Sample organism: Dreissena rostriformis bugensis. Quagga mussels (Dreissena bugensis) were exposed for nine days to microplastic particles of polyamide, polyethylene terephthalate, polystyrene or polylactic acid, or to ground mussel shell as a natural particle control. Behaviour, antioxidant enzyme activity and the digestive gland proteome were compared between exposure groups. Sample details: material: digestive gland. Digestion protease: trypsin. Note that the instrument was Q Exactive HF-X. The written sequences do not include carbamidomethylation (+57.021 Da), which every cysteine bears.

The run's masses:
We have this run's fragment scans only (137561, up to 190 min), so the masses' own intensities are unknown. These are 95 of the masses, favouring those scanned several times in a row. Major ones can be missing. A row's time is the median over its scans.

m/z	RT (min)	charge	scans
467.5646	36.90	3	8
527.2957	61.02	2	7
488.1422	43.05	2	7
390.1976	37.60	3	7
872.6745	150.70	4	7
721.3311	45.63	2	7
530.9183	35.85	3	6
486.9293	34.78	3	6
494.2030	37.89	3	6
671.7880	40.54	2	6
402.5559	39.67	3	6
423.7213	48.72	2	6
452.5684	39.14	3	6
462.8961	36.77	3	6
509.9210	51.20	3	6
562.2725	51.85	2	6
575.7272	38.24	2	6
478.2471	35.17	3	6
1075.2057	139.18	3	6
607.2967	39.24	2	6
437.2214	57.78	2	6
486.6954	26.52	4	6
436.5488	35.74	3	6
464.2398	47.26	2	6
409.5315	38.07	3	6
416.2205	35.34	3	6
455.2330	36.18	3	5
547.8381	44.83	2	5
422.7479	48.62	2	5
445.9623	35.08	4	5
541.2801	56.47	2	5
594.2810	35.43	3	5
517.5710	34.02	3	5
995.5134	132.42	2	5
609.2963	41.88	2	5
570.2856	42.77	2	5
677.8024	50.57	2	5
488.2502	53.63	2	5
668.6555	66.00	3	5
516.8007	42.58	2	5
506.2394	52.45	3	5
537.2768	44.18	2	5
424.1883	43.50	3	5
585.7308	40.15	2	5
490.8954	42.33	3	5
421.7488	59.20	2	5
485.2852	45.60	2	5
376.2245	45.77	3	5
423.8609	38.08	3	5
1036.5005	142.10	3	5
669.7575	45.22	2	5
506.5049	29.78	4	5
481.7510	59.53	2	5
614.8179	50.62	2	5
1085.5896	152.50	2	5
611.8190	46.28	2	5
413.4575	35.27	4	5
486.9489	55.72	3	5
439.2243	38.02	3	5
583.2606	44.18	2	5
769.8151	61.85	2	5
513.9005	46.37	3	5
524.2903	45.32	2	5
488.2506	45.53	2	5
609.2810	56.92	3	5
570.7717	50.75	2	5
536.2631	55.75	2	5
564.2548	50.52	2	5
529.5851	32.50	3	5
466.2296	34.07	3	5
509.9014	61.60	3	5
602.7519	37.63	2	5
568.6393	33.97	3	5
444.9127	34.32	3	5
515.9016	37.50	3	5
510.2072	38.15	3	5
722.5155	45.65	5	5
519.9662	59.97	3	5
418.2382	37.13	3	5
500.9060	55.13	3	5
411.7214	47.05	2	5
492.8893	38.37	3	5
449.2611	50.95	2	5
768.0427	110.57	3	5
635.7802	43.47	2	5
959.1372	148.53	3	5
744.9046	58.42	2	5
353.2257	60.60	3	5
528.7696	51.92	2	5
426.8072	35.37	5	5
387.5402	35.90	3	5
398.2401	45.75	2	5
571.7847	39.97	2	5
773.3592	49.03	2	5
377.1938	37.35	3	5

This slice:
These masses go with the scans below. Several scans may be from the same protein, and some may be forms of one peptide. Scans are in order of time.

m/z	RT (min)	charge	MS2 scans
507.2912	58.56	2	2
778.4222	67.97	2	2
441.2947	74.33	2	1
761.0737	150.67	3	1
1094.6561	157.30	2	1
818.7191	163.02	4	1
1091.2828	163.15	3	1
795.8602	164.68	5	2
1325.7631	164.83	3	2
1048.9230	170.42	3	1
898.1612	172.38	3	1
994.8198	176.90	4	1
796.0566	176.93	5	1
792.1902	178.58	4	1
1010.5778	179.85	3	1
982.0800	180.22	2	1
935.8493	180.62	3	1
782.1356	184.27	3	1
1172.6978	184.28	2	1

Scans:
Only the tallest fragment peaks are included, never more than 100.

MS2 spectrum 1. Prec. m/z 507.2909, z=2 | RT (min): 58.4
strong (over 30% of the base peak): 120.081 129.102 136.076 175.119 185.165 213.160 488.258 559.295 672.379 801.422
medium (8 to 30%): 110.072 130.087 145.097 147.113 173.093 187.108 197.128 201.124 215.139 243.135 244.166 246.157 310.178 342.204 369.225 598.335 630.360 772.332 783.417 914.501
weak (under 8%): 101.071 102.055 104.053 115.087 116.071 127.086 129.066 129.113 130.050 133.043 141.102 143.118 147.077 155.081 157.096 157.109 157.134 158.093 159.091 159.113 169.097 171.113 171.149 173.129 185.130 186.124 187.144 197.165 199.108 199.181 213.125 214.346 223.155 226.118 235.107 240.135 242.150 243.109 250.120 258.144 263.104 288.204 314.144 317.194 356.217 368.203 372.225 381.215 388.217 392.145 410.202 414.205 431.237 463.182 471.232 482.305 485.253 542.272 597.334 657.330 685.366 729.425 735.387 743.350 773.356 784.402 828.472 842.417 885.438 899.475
Call: VLELAGNAAR, confident
Ions assigned:
- 801.422: y(8)
- 185.165: a(2)
- 559.295: y(6)
- 672.379: y(7)
- 213.160: b(2)
- 488.258: y(5)
- 175.119: y(1)
- 243.135: internal LE
- 215.139: internal LE-CO
- 342.204: b(3)
- 246.157: y(2)
- 914.501: y(9)
- 783.417: y(8)-H2O
- 784.402: y(8)-NH3
- 102.055: imm. E
- 158.093: y(1)-NH3
- 101.071: internal AG-CO
- 157.134: internal LA-CO
- 542.272: y(6)-NH3
- 243.109: internal AGN
- 356.217: internal LEL
- 431.237: y(4)
- 185.130: internal LA
- 129.066: internal AG
- 471.232: y(5)-NH3
- 314.144: internal AGNA
- 242.150: internal LAG
- 317.194: y(3)
- 129.113: imm. R
- 157.109: y(1)-H2O

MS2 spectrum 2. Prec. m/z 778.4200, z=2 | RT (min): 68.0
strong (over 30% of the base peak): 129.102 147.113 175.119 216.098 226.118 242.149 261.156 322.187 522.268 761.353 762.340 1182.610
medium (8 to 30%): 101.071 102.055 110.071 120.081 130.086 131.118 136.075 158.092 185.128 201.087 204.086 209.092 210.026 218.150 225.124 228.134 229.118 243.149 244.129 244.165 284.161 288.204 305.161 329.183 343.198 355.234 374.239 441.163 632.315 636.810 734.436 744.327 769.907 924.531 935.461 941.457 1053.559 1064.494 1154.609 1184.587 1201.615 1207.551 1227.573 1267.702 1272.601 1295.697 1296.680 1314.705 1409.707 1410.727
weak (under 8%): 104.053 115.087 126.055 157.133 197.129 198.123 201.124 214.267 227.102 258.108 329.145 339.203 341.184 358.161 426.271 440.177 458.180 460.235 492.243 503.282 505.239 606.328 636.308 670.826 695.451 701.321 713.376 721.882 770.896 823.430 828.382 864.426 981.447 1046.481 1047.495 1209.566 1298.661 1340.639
Call: LQLAIRNDEELNK, confident
Ions assigned:
- 129.102: y(1)-H2O
- 1182.610: b(10)
- 242.149: b(2)
- 261.156: y(2)
- 147.113: y(1)
- 1295.697: b(11)
- 130.086: y(1)-NH3
- 924.531: b(8)
- 244.129: y(2)-NH3
- 1267.702: a(11)
- 1154.609: a(10)
- 1296.680: y(11)-H2O
- 1314.705: y(11)
- 1184.587: y(10)-NH3
- 374.239: y(3)
- 1053.559: b(9)
- 769.907: parent-NH3²⁺
- 355.234: b(3)
- 1201.615: y(10)
- 101.071: imm. Q
- 102.055: imm. E
- 225.124: b(2)-NH3
- 503.282: y(4)
- 713.376: y(12)-NH3²⁺
- 695.451: b(6)
- 426.271: b(4)
- 721.882: y(12)²⁺

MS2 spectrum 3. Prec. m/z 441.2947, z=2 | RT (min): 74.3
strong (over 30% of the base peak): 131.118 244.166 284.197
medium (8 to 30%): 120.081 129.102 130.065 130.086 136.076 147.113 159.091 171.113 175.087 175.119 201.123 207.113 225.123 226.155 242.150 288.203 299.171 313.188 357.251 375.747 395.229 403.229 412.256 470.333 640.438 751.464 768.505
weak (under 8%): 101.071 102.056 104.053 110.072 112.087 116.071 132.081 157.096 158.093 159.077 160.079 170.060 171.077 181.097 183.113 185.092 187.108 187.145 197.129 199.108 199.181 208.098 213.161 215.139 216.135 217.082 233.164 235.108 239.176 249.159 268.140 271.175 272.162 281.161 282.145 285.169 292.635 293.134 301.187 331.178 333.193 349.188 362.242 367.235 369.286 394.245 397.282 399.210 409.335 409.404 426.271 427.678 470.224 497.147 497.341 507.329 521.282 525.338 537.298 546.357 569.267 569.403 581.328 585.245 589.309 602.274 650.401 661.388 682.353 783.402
Call: IQAVLLPK, confident
Ions assigned:
- 244.166: y(2)
- 284.197: internal AVL
- 129.102: y(1)-H2O
- 640.438: y(6)
- 242.150: b(2)
- 147.113: y(1)
- 357.251: y(3)
- 226.155: y(2)-H2O
- 395.229: b(4)-NH3
- 751.464: y(7)-NH3
- 225.123: b(2)-NH3
- 412.256: b(4)
- 768.505: y(7)
- 470.333: y(4)
- 130.086: y(1)-NH3
- 313.188: b(3)
- 299.171: internal QAV
- 569.403: y(5)
- 397.282: internal AVLL
- 507.329: b(5)-H2O
- 101.071: imm. Q
- 525.338: b(5)
- 394.245: b(4)-H2O
- 497.341: a(5)

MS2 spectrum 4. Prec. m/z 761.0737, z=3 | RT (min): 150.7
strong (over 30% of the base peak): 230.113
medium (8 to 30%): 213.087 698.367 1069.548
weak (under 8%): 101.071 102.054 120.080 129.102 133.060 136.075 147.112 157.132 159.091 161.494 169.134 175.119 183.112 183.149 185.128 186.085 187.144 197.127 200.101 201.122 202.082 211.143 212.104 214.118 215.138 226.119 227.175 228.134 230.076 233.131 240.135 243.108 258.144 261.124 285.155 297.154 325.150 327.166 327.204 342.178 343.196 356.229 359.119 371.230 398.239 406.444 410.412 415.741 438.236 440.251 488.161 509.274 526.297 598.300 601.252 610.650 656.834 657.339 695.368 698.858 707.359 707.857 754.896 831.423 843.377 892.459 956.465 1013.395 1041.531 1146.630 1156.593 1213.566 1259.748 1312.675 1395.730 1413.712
Call: NDEELNKLLSGVTIAQGGVLPN, confident
Ions assigned:
- 230.113: y(2)
- 1069.548: b(9)
- 213.087: y(2)-NH3
- 698.367: b(13)-H2O²⁺
- 956.465: b(8)
- 343.196: y(3)
- 133.060: y(1)
- 488.161: b(4)
- 214.118: internal GGV
- 230.076: b(2)
- 601.252: b(5)
- 698.858: b(13)-NH3²⁺
- 359.119: b(3)
- 707.857: b(13)²⁺ M+1
- 187.144: internal TI-CO
- 843.377: b(7)
- 185.128: internal IA
- 215.138: internal TI
- 707.359: b(13)²⁺
- 1156.593: b(10)
- 200.101: internal AQ
- 327.204: internal GGVL
- 1395.730: b(13)-H2O
- 183.149: internal LP-CO
- 1312.675: b(12)
- 240.135: internal LSG-H2O
- 342.178: internal QGGV
- 211.143: internal LP
- 101.071: imm. Q
- 202.082: a(2)
- 356.229: internal LNK
- 183.112: internal LS-H2O
- 243.108: internal QGG
- 371.230: internal LLSG
- 754.896: b(14)-H2O²⁺
- 201.122: internal LS
- 186.085: internal QG
- 212.104: y(2)-H2O
- 1413.712: b(13)
- 656.834: b(12)²⁺
- 598.300: b(11)-H2O²⁺
- 157.132: internal IA-CO
- 228.134: internal LN
- 258.144: internal LSG
- 227.175: internal LL
- 197.127: internal TI-H2O
- 102.054: imm. E

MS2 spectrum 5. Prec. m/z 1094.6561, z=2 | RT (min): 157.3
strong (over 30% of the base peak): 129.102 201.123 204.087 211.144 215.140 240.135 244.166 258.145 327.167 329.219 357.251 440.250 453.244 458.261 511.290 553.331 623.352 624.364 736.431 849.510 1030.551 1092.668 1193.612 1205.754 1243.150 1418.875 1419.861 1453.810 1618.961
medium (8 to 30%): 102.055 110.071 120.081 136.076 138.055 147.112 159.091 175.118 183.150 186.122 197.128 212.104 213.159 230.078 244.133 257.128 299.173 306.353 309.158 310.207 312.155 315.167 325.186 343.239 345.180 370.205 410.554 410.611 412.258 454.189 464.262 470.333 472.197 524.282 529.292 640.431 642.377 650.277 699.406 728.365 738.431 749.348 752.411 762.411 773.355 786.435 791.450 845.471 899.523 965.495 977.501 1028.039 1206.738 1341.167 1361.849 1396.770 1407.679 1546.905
Compared with scan 3, this peptide measures about 1306.72 Da heavier. Shared peaks include scan 3's y(1), y(2), y(3), y(4) and y(6).
Call: LSGVTIAQGGVLPNIQAVLLPK, confident
Ions assigned:
- 1092.668: y(10)
- 244.166: y(2)
- 440.250: b(5)-H2O
- 1205.754: y(11)
- 1418.875: y(14)
- 129.102: y(1)-H2O
- 240.135: b(3)-H2O
- 624.364: b(7)-H2O
- 458.261: b(5)
- 623.352: internal PNIQAV
- 201.123: b(2)
- 553.331: b(6)-H2O
- 258.145: b(3)
- 453.244: internal PNIQ
- 357.251: y(3)
- 642.377: b(7)
- 470.333: y(4)
- 147.112: y(1)
- 1546.905: y(15)
- 325.186: internal LPN
- 524.282: internal PNIQA
- 1361.849: y(13)
- 412.258: internal IQAV
- 640.431: y(6)
- 370.205: internal IAQG
- 299.173: internal QAV

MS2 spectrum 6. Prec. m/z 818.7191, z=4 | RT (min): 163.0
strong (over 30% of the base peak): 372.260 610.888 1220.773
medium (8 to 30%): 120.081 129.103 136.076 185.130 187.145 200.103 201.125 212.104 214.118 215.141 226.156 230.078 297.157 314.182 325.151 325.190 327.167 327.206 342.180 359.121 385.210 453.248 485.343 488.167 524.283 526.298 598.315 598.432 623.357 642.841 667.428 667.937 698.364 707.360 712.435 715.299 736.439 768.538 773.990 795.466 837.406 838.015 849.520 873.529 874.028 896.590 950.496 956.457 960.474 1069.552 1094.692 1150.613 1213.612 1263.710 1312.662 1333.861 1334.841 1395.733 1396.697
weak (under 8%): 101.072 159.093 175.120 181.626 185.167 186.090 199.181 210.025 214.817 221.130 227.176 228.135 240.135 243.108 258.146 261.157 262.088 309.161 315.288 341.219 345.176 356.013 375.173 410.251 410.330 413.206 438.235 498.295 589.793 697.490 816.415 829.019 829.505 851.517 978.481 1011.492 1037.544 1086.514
Relative to scan 4, the neutral mass is about 990.65 Da heavier. The peaks in common include that scan's b(2), b(3), b(4), b(8), b(9), b(12) and b(13)²⁺. Moved by the same mass: that scan's y(2) to 1220.773 (y(11) here), y(3) to 1333.861 (y(12) here).
Call: NDEELNKLLSGVTIAQGGVLPNIQAVLLPKK, confident
Ions assigned:
- 1220.773: y(11)
- 372.260: y(3)
- 610.888: y(11)²⁺
- 214.118: internal GGV
- 129.103: y(1)-H2O
- 1069.552: b(9)
- 773.990: y(15)²⁺
- 187.145: internal TI-CO
- 698.364: b(13)-H2O²⁺
- 230.078: b(2)
- 1333.861: y(12)
- 667.428: y(12)²⁺
- 488.167: b(4)
- 768.538: y(7)
- 838.015: y(16)²⁺
- 874.028: y(17)²⁺ M+1
- 896.590: y(8)
- 485.343: y(4)
- 215.141: internal TI
- 200.103: internal AQ
- 212.104: internal PN
- 1213.612: b(11)
- 226.156: internal PK
- 1312.662: b(12)
- 359.121: b(3)
- 453.248: internal PNIQ
- 524.283: internal PNIQA
- 707.360: b(13)²⁺
- 201.125: internal LS
- 956.457: b(8)
- 1396.697: b(13)-NH3
- 185.130: internal IA
- 325.190: internal LPN
- 598.432: y(5)
- 1395.733: b(13)-H2O
- 873.529: y(17)²⁺
- 715.299: b(6)
- 258.146: internal LSG
- 829.505: y(16)-NH3²⁺
- 697.490: y(6)
- 199.181: internal LL-CO
- 243.108: internal QGG
- 240.135: internal LSG-H2O
- 227.176: internal LL
- 345.176: internal SGVT
- 101.072: imm. Q
- 228.135: internal LN

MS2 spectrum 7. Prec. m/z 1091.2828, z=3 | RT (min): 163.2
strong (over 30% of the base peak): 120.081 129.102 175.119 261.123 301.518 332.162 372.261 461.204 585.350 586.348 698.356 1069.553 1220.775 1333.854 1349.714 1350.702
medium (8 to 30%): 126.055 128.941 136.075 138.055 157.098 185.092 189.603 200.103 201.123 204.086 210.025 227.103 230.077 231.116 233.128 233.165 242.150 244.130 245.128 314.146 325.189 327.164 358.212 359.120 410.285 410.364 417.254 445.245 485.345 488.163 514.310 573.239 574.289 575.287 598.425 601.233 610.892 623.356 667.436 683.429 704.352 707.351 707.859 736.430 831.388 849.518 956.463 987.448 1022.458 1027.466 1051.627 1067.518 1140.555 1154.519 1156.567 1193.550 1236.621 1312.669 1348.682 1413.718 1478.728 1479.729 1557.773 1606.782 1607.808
Same neutral mass as scan 6, in a different charge state and at about the same time. Recurring here: scan 6's b(12), y(3), y(4), y(5), y(11), y(11)²⁺, y(12) and y(12)²⁺.
Call: NDEELNKLLSGVTIAQGGVLPNIQAVLLPKK, fairly confident
Ions assigned:
- 1220.775: y(11)
- 1069.553: b(9)
- 698.356: b(13)-H2O²⁺
- 1333.854: y(12)
- 372.261: y(3)
- 129.102: y(1)-H2O
- 610.892: y(11)²⁺
- 1413.718: b(13)
- 1156.567: b(10)
- 1312.669: b(12)
- 325.189: internal LPN
- 956.463: b(8)
- 667.436: y(12)²⁺
- 598.425: y(5)
- 230.077: b(2)
- 485.345: y(4)
- 359.120: b(3)
- 488.163: b(4)
- 244.130: internal SGV
- 314.146: internal AQGG

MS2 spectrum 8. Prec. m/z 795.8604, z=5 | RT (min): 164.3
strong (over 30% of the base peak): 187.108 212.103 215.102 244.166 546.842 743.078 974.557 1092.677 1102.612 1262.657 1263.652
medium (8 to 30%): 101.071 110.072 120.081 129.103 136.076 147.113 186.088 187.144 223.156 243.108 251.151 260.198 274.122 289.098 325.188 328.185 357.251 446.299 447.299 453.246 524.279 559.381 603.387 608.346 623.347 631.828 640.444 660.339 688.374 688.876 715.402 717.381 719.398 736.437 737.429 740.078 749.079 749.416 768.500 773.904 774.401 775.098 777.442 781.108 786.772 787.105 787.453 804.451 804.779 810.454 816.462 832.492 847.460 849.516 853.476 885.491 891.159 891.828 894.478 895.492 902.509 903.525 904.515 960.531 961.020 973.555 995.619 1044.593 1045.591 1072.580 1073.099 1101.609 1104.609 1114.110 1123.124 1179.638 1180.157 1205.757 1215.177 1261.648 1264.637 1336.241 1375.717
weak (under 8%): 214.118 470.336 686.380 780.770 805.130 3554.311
Compared with scan 5, the neutral mass is about 1786.97 Da heavier. The peaks in common include scan 5's y(1), y(2), y(3), y(4), y(6), y(10) and y(11).
Call: HLQLAIRNDEELNKLLSGVTIAQGGVLPNIQAVLLPK, confident
Ions assigned:
- 1092.677: y(10)
- 244.166: y(2)
- 546.842: y(10)²⁺
- 749.416: b(20)³⁺ M+1
- 251.151: b(2)
- 787.105: b(21)³⁺ M+1
- 147.113: y(1)
- 603.387: y(11)²⁺
- 749.079: b(20)³⁺
- 129.103: y(1)-H2O
- 768.500: y(7)
- 101.071: imm. Q
- 891.159: b(25)³⁺
- 810.454: b(22)³⁺
- 325.188: internal LPN
- 623.347: internal PNIQAV
- 1114.110: b(20)-H2O²⁺
- 660.339: b(11)²⁺
- 774.401: b(13)²⁺ M+1
- 524.279: internal PNIQA
- 453.246: internal PNIQ
- 640.444: y(6)
- 1072.580: b(19)²⁺
- 885.491: b(15)-H2O²⁺
- 357.251: y(3)
- 1123.124: b(20)²⁺
- 773.904: b(13)²⁺
- 715.402: b(19)³⁺
- 223.156: a(2)
- 786.772: b(21)³⁺
- 110.072: imm. H
- 1205.757: y(11)
- 1336.241: b(25)²⁺
- 894.478: b(15)²⁺
- 1215.177: b(22)²⁺
- 243.108: internal QGG
- 1179.638: b(21)²⁺
- 995.619: y(9)
- 214.118: internal GGV
- 470.336: y(4)
Further peaks fit a co-eluting peptide: DVLCGAADEVLSVLK (2+), giving b(2) 215.102, y(2) 260.198, b(3) 328.185, y(4) 446.299, y(5) 559.381, y(9) 973.555, y(10) 1044.593, y(11) 1101.609, y(12) 1261.648

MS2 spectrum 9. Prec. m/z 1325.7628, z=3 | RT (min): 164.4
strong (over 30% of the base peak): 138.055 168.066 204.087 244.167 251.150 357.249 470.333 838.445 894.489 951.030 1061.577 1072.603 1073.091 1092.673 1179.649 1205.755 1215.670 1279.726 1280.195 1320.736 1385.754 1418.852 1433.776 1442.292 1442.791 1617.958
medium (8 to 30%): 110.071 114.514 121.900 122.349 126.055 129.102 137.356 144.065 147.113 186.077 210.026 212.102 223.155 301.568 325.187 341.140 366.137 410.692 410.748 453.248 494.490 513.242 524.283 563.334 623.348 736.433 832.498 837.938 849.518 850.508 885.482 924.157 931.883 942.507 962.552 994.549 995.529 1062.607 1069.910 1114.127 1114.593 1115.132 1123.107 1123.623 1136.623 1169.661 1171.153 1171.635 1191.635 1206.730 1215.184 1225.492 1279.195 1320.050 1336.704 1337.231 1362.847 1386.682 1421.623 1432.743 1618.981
The same neutral mass as scan 8, in a different charge state and at about the same time. The peaks in common include that scan's b(21)²⁺, b(22)²⁺, y(1), y(2), y(3), y(4), y(10) and y(11).
Call: HLQLAIRNDEELNKLLSGVTIAQGGVLPNIQAVLLPK, confident
Ions assigned:
- 1442.791: b(27)²⁺ M+1
- 244.167: y(2)
- 1092.673: y(10)
- 1072.603: b(19)²⁺
- 1442.292: b(27)²⁺
- 894.489: b(15)²⁺
- 1385.754: b(26)²⁺
- 1418.852: y(14)
- 1061.577: b(9)
- 951.030: b(16)²⁺
- 251.150: b(2)
- 1617.958: y(16)
- 1205.755: y(11)
- 470.333: y(4)
- 1179.649: b(21)²⁺
- 357.249: y(3)
- 838.445: b(14)²⁺ M+1
- 1433.776: b(27)-NH3²⁺
- 524.283: internal PNIQA
- 1279.195: b(23)²⁺
- 1215.184: b(22)²⁺
- 1432.743: b(12)
- 837.938: b(14)²⁺
- 1206.730: y(24)-NH3²⁺
- 885.482: b(15)-H2O²⁺
- 147.113: y(1)
- 325.187: internal LPN
- 129.102: y(1)-H2O
- 223.155: a(2)
- 994.549: b(17)²⁺
- 1171.153: b(21)-NH3²⁺
- 110.071: imm. H
- 1114.127: b(20)-H2O²⁺
- 212.102: internal PN
- 1114.593: b(20)-NH3²⁺
- 1123.107: b(20)²⁺
- 623.348: internal PNIQAV
- 563.334: b(5)
- 942.507: b(16)-NH3²⁺

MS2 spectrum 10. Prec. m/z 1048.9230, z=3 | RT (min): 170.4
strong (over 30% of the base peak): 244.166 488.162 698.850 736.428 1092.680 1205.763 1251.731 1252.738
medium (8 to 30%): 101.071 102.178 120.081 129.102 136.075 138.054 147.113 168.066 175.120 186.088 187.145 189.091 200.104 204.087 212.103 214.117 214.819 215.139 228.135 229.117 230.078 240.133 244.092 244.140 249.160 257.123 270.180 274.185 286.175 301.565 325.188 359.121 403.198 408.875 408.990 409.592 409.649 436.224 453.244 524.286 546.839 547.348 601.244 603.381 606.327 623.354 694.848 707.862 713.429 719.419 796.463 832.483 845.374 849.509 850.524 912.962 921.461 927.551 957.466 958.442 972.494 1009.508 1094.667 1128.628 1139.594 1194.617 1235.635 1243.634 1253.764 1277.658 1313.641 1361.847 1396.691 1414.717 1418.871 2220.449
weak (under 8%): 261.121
Relative to scan 5, this peptide measures about 956.45 Da heavier. The peaks in common include scan 5's y(1), y(2), y(10), y(11), y(13) and y(14). Moved by the same mass: scan 5's b(5) to 1414.717 (b(13) here).
Call: NDEELDKLLSGVTIAQGGVLPNIQAVLLPK, fairly confident
Ions assigned:
- 1092.680: y(10)
- 244.166: y(2)
- 1205.763: y(11)
- 698.850: b(13)-H2O²⁺
- 488.162: b(4)
- 1418.871: y(14)
- 453.244: internal PNIQ
- 230.078: b(2)
- 129.102: y(1)-H2O
- 546.839: y(10)²⁺
- 1094.667: y(22)²⁺
- 1313.641: b(12)
- 623.354: internal PNIQAV
- 1396.691: b(13)-H2O
- 325.188: internal LPN
- 603.381: y(11)²⁺
- 1361.847: y(13)
- 147.113: y(1)
- 101.071: imm. Q
- 1414.717: b(13)
- 214.117: internal GGV
- 601.244: b(5)
- 957.466: b(8)
- 524.286: internal PNIQA
- 359.121: b(3)
- 707.862: b(13)²⁺
- 257.123: internal AQG
- 270.180: internal GVL
- 286.175: internal TIA

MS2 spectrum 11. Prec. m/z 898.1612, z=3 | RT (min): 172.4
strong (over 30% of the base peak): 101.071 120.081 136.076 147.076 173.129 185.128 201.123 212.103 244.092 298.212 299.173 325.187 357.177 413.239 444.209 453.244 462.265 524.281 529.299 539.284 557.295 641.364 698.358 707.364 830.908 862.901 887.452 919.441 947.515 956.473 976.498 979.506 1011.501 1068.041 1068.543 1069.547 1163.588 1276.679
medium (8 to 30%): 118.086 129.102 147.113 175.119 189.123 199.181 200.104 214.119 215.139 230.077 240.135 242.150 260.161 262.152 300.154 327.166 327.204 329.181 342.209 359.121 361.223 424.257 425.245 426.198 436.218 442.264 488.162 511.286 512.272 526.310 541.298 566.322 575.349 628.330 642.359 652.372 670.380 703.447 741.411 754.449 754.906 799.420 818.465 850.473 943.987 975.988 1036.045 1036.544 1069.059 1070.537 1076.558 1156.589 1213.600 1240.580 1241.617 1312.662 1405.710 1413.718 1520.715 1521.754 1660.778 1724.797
Compared with scan 4, the neutral mass is about 411.26 Da heavier. The peaks in common include scan 4's b(3), b(4), b(8), b(9), b(10), b(12), b(13) and b(13)²⁺. Moved by the same mass: scan 4's y(2) to 641.364 (y(6) here), y(3) to 754.449 (y(7) here).
Call: NDEELNKLLSGVTIAQGGVLPNIQAV, fairly confident
Ions assigned:
- 641.364: y(6)
- 101.071: imm. Q
- 1069.547: b(9)
- 698.358: b(13)-H2O²⁺
- 413.239: y(4)-NH3
- 956.473: b(8)
- 707.364: b(13)²⁺
- 299.173: y(3)-H2O
- 488.162: b(4)
- 189.123: y(2)
- 359.121: b(3)
- 1156.589: b(10)
- 1312.662: b(12)
- 118.086: y(1)
- 300.154: y(3)-NH3
- 230.077: b(2)
- 754.449: y(7)
- 1213.600: b(11)
- 754.906: b(14)-H2O²⁺
- 799.420: b(15)²⁺
- 1413.718: b(13)

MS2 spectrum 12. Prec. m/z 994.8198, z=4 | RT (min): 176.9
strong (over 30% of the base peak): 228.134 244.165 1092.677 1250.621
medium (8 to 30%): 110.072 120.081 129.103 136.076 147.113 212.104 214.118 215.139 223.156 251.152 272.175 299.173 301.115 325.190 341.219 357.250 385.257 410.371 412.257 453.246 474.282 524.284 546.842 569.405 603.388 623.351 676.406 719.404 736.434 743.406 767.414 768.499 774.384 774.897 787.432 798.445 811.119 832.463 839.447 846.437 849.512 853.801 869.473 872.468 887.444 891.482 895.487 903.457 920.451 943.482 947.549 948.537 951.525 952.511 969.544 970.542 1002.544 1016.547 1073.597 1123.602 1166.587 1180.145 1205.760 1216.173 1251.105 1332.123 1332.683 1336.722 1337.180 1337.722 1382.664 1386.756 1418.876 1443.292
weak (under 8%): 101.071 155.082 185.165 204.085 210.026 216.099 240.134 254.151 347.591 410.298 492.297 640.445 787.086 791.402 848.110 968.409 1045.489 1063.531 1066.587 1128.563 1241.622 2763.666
Against scan 10, this peptide measures about 831.50 Da heavier. Shared peaks include scan 10's y(1), y(2), y(10), y(10)²⁺, y(11), y(11)²⁺ and y(14). Shifted by that mass, divided by the ion's charge: that scan's b(13)²⁺ to 1123.602 (b(20)²⁺ here).
Call: HLQLAIRNDEELDKLLSGVTIAQGGVLPNIQAVLLPK, confident
Ions assigned:
- 1092.677: y(10)
- 244.165: y(2)
- 546.842: y(10)²⁺
- 251.152: b(2)
- 1205.760: y(11)
- 603.388: y(11)²⁺
- 129.103: y(1)-H2O
- 299.173: internal QAV
- 223.156: a(2)
- 412.257: internal IQAV
- 623.351: internal PNIQAV
- 1180.145: b(21)²⁺
- 147.113: y(1)
- 357.250: y(3)
- 951.525: b(16)²⁺
- 110.072: imm. H
- 453.246: internal PNIQ
- 1418.876: y(14)
- 524.284: internal PNIQA
- 325.190: internal LPN
- 1336.722: b(25)²⁺
- 872.468: b(24)³⁺
- 768.499: y(7)
- 774.384: b(13)²⁺
- 214.118: internal GGV
- 474.282: b(4)-H2O
- 891.482: b(25)³⁺
- 1123.602: b(20)²⁺
- 676.406: b(6)
- 569.405: y(5)
- 640.445: y(6)
- 492.297: b(4)
- 101.071: imm. Q

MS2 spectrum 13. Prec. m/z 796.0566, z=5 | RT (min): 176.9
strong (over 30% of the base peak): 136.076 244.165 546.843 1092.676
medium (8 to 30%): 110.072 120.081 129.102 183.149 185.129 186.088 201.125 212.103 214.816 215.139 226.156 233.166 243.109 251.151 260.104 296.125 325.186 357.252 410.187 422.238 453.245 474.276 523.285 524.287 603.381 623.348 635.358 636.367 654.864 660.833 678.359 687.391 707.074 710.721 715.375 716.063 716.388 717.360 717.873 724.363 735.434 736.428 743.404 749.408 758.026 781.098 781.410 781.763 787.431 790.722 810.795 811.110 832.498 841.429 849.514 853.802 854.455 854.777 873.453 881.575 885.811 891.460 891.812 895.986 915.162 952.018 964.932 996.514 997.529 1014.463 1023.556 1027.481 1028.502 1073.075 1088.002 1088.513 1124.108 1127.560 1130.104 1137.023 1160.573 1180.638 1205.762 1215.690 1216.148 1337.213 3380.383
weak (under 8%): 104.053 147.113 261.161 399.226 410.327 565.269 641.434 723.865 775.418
Same neutral mass as scan 12, at another charge and at about the same time. Shared peaks include scan 12's b(2), y(1), y(2), y(3), y(10), y(10)²⁺, y(11) and y(11)²⁺.
Call: HLQLAIRNDEELDKLLSGVTIAQGGVLPNIQAVLLPK, fairly confident
Ions assigned:
- 1092.676: y(10)
- 546.843: y(10)²⁺
- 244.165: y(2)
- 749.408: b(20)³⁺
- 251.151: b(2)
- 129.102: y(1)-H2O
- 474.276: b(4)-H2O
- 1205.762: y(11)
- 110.072: imm. H
- 453.245: internal PNIQ
- 810.795: b(22)³⁺
- 325.186: internal LPN
- 623.348: internal PNIQAV
- 1215.690: b(22)²⁺
- 1073.075: b(19)²⁺
- 603.381: y(11)²⁺
- 357.252: y(3)
- 881.575: y(8)
- 1023.556: b(18)²⁺
- 243.109: internal QGG
- 226.156: y(2)-H2O
- 147.113: y(1)

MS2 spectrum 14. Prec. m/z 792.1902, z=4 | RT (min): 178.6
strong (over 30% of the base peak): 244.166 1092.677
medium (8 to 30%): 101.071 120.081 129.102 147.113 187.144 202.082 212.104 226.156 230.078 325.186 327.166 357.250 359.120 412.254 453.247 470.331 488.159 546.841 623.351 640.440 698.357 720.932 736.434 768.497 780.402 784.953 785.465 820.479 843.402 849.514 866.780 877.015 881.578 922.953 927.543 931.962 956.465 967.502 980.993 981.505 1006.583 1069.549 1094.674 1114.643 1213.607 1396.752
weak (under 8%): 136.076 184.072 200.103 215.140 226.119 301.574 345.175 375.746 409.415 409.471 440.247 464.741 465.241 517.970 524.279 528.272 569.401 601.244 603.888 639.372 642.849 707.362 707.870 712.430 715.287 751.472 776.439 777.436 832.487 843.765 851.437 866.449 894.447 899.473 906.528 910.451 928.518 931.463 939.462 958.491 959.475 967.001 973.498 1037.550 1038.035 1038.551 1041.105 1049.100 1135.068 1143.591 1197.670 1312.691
Call: no reliable match

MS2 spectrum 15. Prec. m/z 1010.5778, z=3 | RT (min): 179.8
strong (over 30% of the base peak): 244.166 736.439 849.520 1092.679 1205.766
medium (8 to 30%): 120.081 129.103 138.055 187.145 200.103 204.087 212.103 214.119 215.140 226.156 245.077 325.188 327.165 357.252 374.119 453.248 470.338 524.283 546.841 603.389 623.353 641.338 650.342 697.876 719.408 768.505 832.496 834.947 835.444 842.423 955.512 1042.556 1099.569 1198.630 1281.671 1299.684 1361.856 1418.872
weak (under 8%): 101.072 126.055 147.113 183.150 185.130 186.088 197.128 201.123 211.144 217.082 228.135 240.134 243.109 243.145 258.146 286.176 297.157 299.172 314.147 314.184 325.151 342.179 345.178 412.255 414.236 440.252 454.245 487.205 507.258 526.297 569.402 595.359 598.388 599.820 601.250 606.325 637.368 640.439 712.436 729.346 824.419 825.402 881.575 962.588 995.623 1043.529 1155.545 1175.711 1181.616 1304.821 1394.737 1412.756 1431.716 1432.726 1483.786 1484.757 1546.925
Relative to scan 5, the neutral mass is about 841.41 Da heavier. Recurring here: that scan's y(3), y(4), y(6), y(10), y(11), y(13), y(14) and y(15). Shifted by that mass: scan 5's b(2) to 1042.556 (b(9) here), b(3) to 1099.569 (b(10) here), b(5) to 1299.684 (b(12) here), b(7) to 1483.786 (b(14) here).
Call: DEELNKLLSGVTIAQGGVLPNIQAVLLPK, confident
Ions assigned:
- 1092.679: y(10)
- 244.166: y(2)
- 1205.766: y(11)
- 955.512: b(8)
- 641.338: b(12)-H2O²⁺
- 374.119: b(3)
- 623.353: internal PNIQAV
- 546.841: y(10)²⁺
- 842.423: b(7)
- 1418.872: y(14)
- 650.342: b(12)²⁺
- 1281.671: b(12)-H2O
- 129.103: y(1)-H2O
- 212.103: internal PN
- 1299.684: b(12)
- 245.077: b(2)
- 357.252: y(3)
- 1198.630: b(11)
- 524.283: internal PNIQA
- 453.248: internal PNIQ
- 325.188: internal LPN
- 1361.856: y(13)
- 215.140: internal TI
- 1099.569: b(10)
- 835.444: b(16)²⁺ M+1
- 200.103: internal AQ
- 470.338: y(4)
- 697.876: b(13)-H2O²⁺
- 1042.556: b(9)
- 214.119: internal GGV
- 768.505: y(7)
- 226.156: y(2)-H2O
- 187.145: internal TI-CO
- 603.389: y(11)²⁺
- 834.947: b(16)²⁺
- 147.113: y(1)
- 217.082: a(2)
- 1304.821: y(12)
- 487.205: b(4)
- 729.346: b(6)
- 240.134: internal LSG-H2O
- 601.250: b(5)
- 824.419: b(7)-H2O
- 569.402: y(5)
- 342.179: internal QGGV
- 1412.756: b(13)
- 640.439: y(6)
- 101.072: imm. Q
- 1394.737: b(13)-H2O
- 1181.616: b(11)-NH3
- 881.575: y(8)
- 412.255: internal IQAV
- 995.623: y(9)
- 286.176: internal TIA
- 825.402: b(7)-NH3
- 1483.786: b(14)
- 1546.925: y(15)
- 345.178: internal SGVT
- 183.150: internal LP-CO
- 243.109: internal QGG
- 185.130: internal IA
- 299.172: internal QAV
- 599.820: b(11)²⁺
- 201.123: internal LS
- 243.145: internal NK
- 258.146: internal LSG
- 186.088: internal QG
- 211.144: internal LP
- 414.236: internal TIAQ
- 314.147: internal AQGG
- 228.135: internal LN
- 197.128: internal TI-H2O

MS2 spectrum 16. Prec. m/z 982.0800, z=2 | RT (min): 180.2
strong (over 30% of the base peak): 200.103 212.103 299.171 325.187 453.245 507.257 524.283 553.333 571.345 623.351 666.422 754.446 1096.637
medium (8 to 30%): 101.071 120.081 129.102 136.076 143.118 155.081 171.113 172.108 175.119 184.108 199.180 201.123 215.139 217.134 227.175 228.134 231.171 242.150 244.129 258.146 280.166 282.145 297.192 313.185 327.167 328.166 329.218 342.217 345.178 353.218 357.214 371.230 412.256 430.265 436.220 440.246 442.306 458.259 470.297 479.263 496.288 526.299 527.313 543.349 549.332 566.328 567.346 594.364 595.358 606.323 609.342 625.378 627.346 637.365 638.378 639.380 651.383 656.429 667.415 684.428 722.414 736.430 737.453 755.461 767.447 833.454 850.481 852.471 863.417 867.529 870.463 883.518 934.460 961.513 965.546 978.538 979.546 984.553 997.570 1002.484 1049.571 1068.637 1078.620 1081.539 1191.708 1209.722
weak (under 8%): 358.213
Call: LLSGVTIAQGGVLPNIQAVL, confident
Ions assigned:
- 453.245: internal PNIQ
- 325.187: internal LPN
- 524.283: internal PNIQA
- 623.351: internal PNIQAV
- 1096.637: b(12)
- 666.422: b(7)-H2O
- 553.333: b(6)-H2O
- 571.345: b(6)
- 754.446: y(7)
- 299.171: internal QAV
- 1209.722: b(13)
- 357.214: internal LSGV
- 684.428: b(7)
- 1191.708: b(13)-H2O
- 412.256: y(4)-H2O
- 755.461: b(8)
- 470.297: b(5)
- 1078.620: b(12)-H2O
- 737.453: b(8)-H2O
- 867.529: y(8)
- 313.185: internal IAQ
- 883.518: b(9)
- 227.175: b(2)
- 997.570: b(11)
- 199.180: a(2)
- 231.171: y(2)
- 543.349: y(5)
- 244.129: internal SGV
- 101.071: imm. Q
- 979.546: b(11)-H2O
- 371.230: b(4)
- 656.429: a(7)
- 430.265: y(4)
- 258.146: internal LSG
- 353.218: b(4)-H2O
- 1068.637: a(12)
- 345.178: internal SGVT

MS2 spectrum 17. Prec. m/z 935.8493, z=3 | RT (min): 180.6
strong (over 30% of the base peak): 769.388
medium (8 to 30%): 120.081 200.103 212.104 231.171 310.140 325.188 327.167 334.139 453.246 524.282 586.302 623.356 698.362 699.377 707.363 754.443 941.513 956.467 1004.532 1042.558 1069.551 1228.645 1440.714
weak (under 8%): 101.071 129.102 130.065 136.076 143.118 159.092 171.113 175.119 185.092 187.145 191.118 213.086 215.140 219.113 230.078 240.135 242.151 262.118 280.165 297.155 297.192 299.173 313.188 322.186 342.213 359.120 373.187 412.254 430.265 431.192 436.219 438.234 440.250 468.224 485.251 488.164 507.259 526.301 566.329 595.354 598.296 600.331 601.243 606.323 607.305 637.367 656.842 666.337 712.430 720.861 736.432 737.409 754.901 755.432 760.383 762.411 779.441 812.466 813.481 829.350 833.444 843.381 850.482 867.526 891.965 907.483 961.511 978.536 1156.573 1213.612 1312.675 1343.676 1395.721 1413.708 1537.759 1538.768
Compared with scan 11, the neutral mass is about 113.06 Da heavier. Recurring here: that scan's b(4), b(8), b(9), b(10), b(11), b(12), b(13) and b(13)²⁺. Shifted by that mass: scan 11's y(6) to 754.443 (y(7) here), y(7) to 867.526 (y(8) here).
Call: NDEELNKLLSGVTIAQGGVLPNIQAVL, confident
Ions assigned:
- 453.246: internal PNIQ
- 325.188: internal LPN
- 1069.551: b(9)
- 524.282: internal PNIQA
- 698.362: b(13)-H2O²⁺
- 707.363: b(13)²⁺
- 956.467: b(8)
- 231.171: y(2)
- 754.443: y(7)
- 488.164: b(4)
- 230.078: b(2)
- 299.173: internal QAV
- 359.120: b(3)
- 1156.573: b(10)
- 1312.675: b(12)
- 601.243: b(5)
- 1213.612: b(11)
- 1395.721: b(13)-H2O
- 891.965: b(17)²⁺
- 607.305: b(11)²⁺
- 101.071: imm. Q
- 754.901: b(14)-H2O²⁺
- 313.188: internal IAQ
- 843.381: b(7)
- 656.842: b(12)²⁺
- 412.254: y(4)-H2O
- 598.296: b(11)-H2O²⁺
- 737.409: y(7)-NH3
- 1413.708: b(13)
- 867.526: y(8)
- 430.265: y(4)

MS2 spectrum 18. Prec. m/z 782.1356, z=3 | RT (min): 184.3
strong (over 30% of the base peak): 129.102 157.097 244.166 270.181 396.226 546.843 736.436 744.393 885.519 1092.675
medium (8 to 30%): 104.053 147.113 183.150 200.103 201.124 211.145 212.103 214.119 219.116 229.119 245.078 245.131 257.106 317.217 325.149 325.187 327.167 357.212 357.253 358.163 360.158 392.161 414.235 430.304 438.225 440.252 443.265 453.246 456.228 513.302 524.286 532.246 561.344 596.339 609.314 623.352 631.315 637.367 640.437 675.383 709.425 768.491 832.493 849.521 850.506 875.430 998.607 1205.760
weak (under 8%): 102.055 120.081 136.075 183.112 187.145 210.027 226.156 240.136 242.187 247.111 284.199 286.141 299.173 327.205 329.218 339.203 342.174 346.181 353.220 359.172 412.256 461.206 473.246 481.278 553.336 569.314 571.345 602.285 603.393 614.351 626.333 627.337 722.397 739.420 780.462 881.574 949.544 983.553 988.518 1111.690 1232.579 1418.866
Against scan 5, this peptide measures about 156.09 Da heavier. The peaks in common include that scan's y(1), y(2), y(3), y(6), y(10), y(11) and y(14). Moved by the same mass: scan 5's b(2) to 357.212 (b(3) here), b(3) to 414.235 (b(4) here), b(5) to 614.351 (b(6) here).
Call: [+43.0058]-LLSGVTIAQGGVLPNIQAVLLPK, fairly confident
Ions assigned:
- 1092.675: y(10)
- 270.181: b(2)
- 157.097: b(1)
- 396.226: b(4)-H2O
- 244.166: y(2)
- 129.102: a(1)
- 546.843: y(10)²⁺
- 596.339: b(6)-H2O
- 325.187: internal LPN
- 414.235: b(4)
- 623.352: internal PNIQAV
- 709.425: b(7)-H2O
- 513.302: b(5)
- 147.113: y(1)
- 1205.760: y(11)
- 453.246: internal PNIQ
- 524.286: internal PNIQA
- 640.437: y(6)
- 357.212: b(3)
- 357.253: y(3)
- 768.491: y(7)
- 214.119: internal GGV
- 299.173: internal QAV
- 983.553: b(10)
- 327.205: internal GGVL
- 1418.866: y(14)
- 339.203: b(3)-H2O
- 412.256: internal IQAV
- 881.574: y(8)
- 614.351: b(6)
- 242.187: a(2)
- 329.218: a(3)
- 226.156: y(2)-H2O
- 284.199: internal AVL
- 780.462: b(8)-H2O
- 342.174: internal QGGV

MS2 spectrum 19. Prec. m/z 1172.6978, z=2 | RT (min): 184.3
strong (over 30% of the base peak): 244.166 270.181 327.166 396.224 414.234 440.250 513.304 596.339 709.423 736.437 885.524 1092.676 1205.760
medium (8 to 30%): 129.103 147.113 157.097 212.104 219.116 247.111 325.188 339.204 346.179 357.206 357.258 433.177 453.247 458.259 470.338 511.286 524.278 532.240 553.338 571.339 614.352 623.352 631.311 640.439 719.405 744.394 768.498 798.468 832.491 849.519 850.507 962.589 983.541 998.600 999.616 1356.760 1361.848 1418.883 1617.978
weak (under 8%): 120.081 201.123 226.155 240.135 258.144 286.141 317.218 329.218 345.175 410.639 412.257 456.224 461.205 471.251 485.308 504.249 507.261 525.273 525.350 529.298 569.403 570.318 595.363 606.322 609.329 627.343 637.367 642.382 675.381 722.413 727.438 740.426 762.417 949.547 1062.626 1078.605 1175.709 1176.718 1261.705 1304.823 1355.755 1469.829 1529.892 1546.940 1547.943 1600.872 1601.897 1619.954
Same neutral mass as scan 18, at another charge and at about the same time. Shared peaks include scan 18's b(6), y(1), y(2), y(6), y(7), y(10), y(11) and y(14).
Call: [+43.0058]-LLSGVTIAQGGVLPNIQAVLLPK, fairly confident
Ions assigned:
- 596.339: b(6)-H2O
- 396.224: b(4)-H2O
- 709.423: b(7)-H2O
- 1092.676: y(10)
- 244.166: y(2)
- 414.234: b(4)
- 513.304: b(5)
- 1205.760: y(11)
- 270.181: b(2)
- 1418.883: y(14)
- 623.352: internal PNIQAV
- 614.352: b(6)
- 1617.978: y(16)
- 325.188: internal LPN
- 1361.848: y(13)
- 453.247: internal PNIQ
- 470.338: y(4)
- 798.468: b(8)
- 129.103: a(1)
- 147.113: y(1)
- 640.439: y(6)
- 339.204: b(3)-H2O
- 157.097: b(1)
- 768.498: y(7)
- 212.104: internal PN
- 727.438: b(7)
- 569.403: y(5)
- 345.175: internal SGVT
- 226.155: y(2)-H2O
- 329.218: a(3)
- 1547.943: y(15) M+1
- 240.135: internal LSG-H2O
- 1304.823: y(12)
- 258.144: internal LSG
- 1529.892: y(15)-NH3
- 412.257: internal IQAV
- 1546.940: y(15)
- 201.123: internal LS
- 485.308: a(5)

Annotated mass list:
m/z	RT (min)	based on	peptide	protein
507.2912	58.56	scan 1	VLELAGNAAR	Histone H2A (A0A9D4NJW2)
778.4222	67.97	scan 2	LQLAIRNDEELNK	Histone H2A (A0A9D4NJW2)
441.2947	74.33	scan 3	IQAVLLPK	Histone H2A (A0A9D4NJW2)
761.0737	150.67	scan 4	NDEELNKLLSGVTIAQGGVLPN	Histone H2A (A0A9D4NJW2)
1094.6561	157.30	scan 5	LSGVTIAQGGVLPNIQAVLLPK	Histone H2A (A0A9D4NJW2)
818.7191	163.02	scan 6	NDEELNKLLSGVTIAQGGVLPNIQAVLLPKK	Histone H2A (A0A9D4NJW2)
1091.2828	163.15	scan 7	NDEELNKLLSGVTIAQGGVLPNIQAVLLPKK	Histone H2A (A0A9D4NJW2)
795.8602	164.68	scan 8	HLQLAIRNDEELNKLLSGVTIAQGGVLPNIQAVLLPK	Histone H2A (A0A9D4NJW2)
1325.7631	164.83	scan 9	HLQLAIRNDEELNKLLSGVTIAQGGVLPNIQAVLLPK	Histone H2A (A0A9D4NJW2)
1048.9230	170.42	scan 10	NDEELDKLLSGVTIAQGGVLPNIQAVLLPK	Histone H2A (A0A9D4NJW2) (or a close relative)
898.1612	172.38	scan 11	NDEELNKLLSGVTIAQGGVLPNIQAV	Histone H2A (A0A9D4NJW2)
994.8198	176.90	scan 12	HLQLAIRNDEELDKLLSGVTIAQGGVLPNIQAVLLPK	Histone H2A (A0A9D4NJW2) (or a close relative)
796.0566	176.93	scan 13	HLQLAIRNDEELDKLLSGVTIAQGGVLPNIQAVLLPK	Histone H2A (A0A9D4NJW2) (or a close relative)
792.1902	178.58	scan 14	unlabelled	-
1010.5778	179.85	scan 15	DEELNKLLSGVTIAQGGVLPNIQAVLLPK	Histone H2A (A0A9D4NJW2)
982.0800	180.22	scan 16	LLSGVTIAQGGVLPNIQAVL	Histone H2A (A0A9D4NJW2)
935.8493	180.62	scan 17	NDEELNKLLSGVTIAQGGVLPNIQAVL	Histone H2A (A0A9D4NJW2)
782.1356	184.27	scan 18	[+43.0058]-LLSGVTIAQGGVLPNIQAVLLPK	Histone H2A (A0A9D4NJW2)
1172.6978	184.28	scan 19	[+43.0058]-LLSGVTIAQGGVLPNIQAVLLPK	Histone H2A (A0A9D4NJW2)

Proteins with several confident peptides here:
- Scans 1, 2, 3, 4, 5, 6, 7, 8, 9, 10, 11, 12, 13, 15, 16, 17, 18 and 19: 14 peptides of Histone H2A (DPMN_003382, A0A9D4NJW2, Dreissena polymorpha). These scans cover residues 62-71 and 82-119 of its 126 residues. 2 of the peptides could also come from a close relative.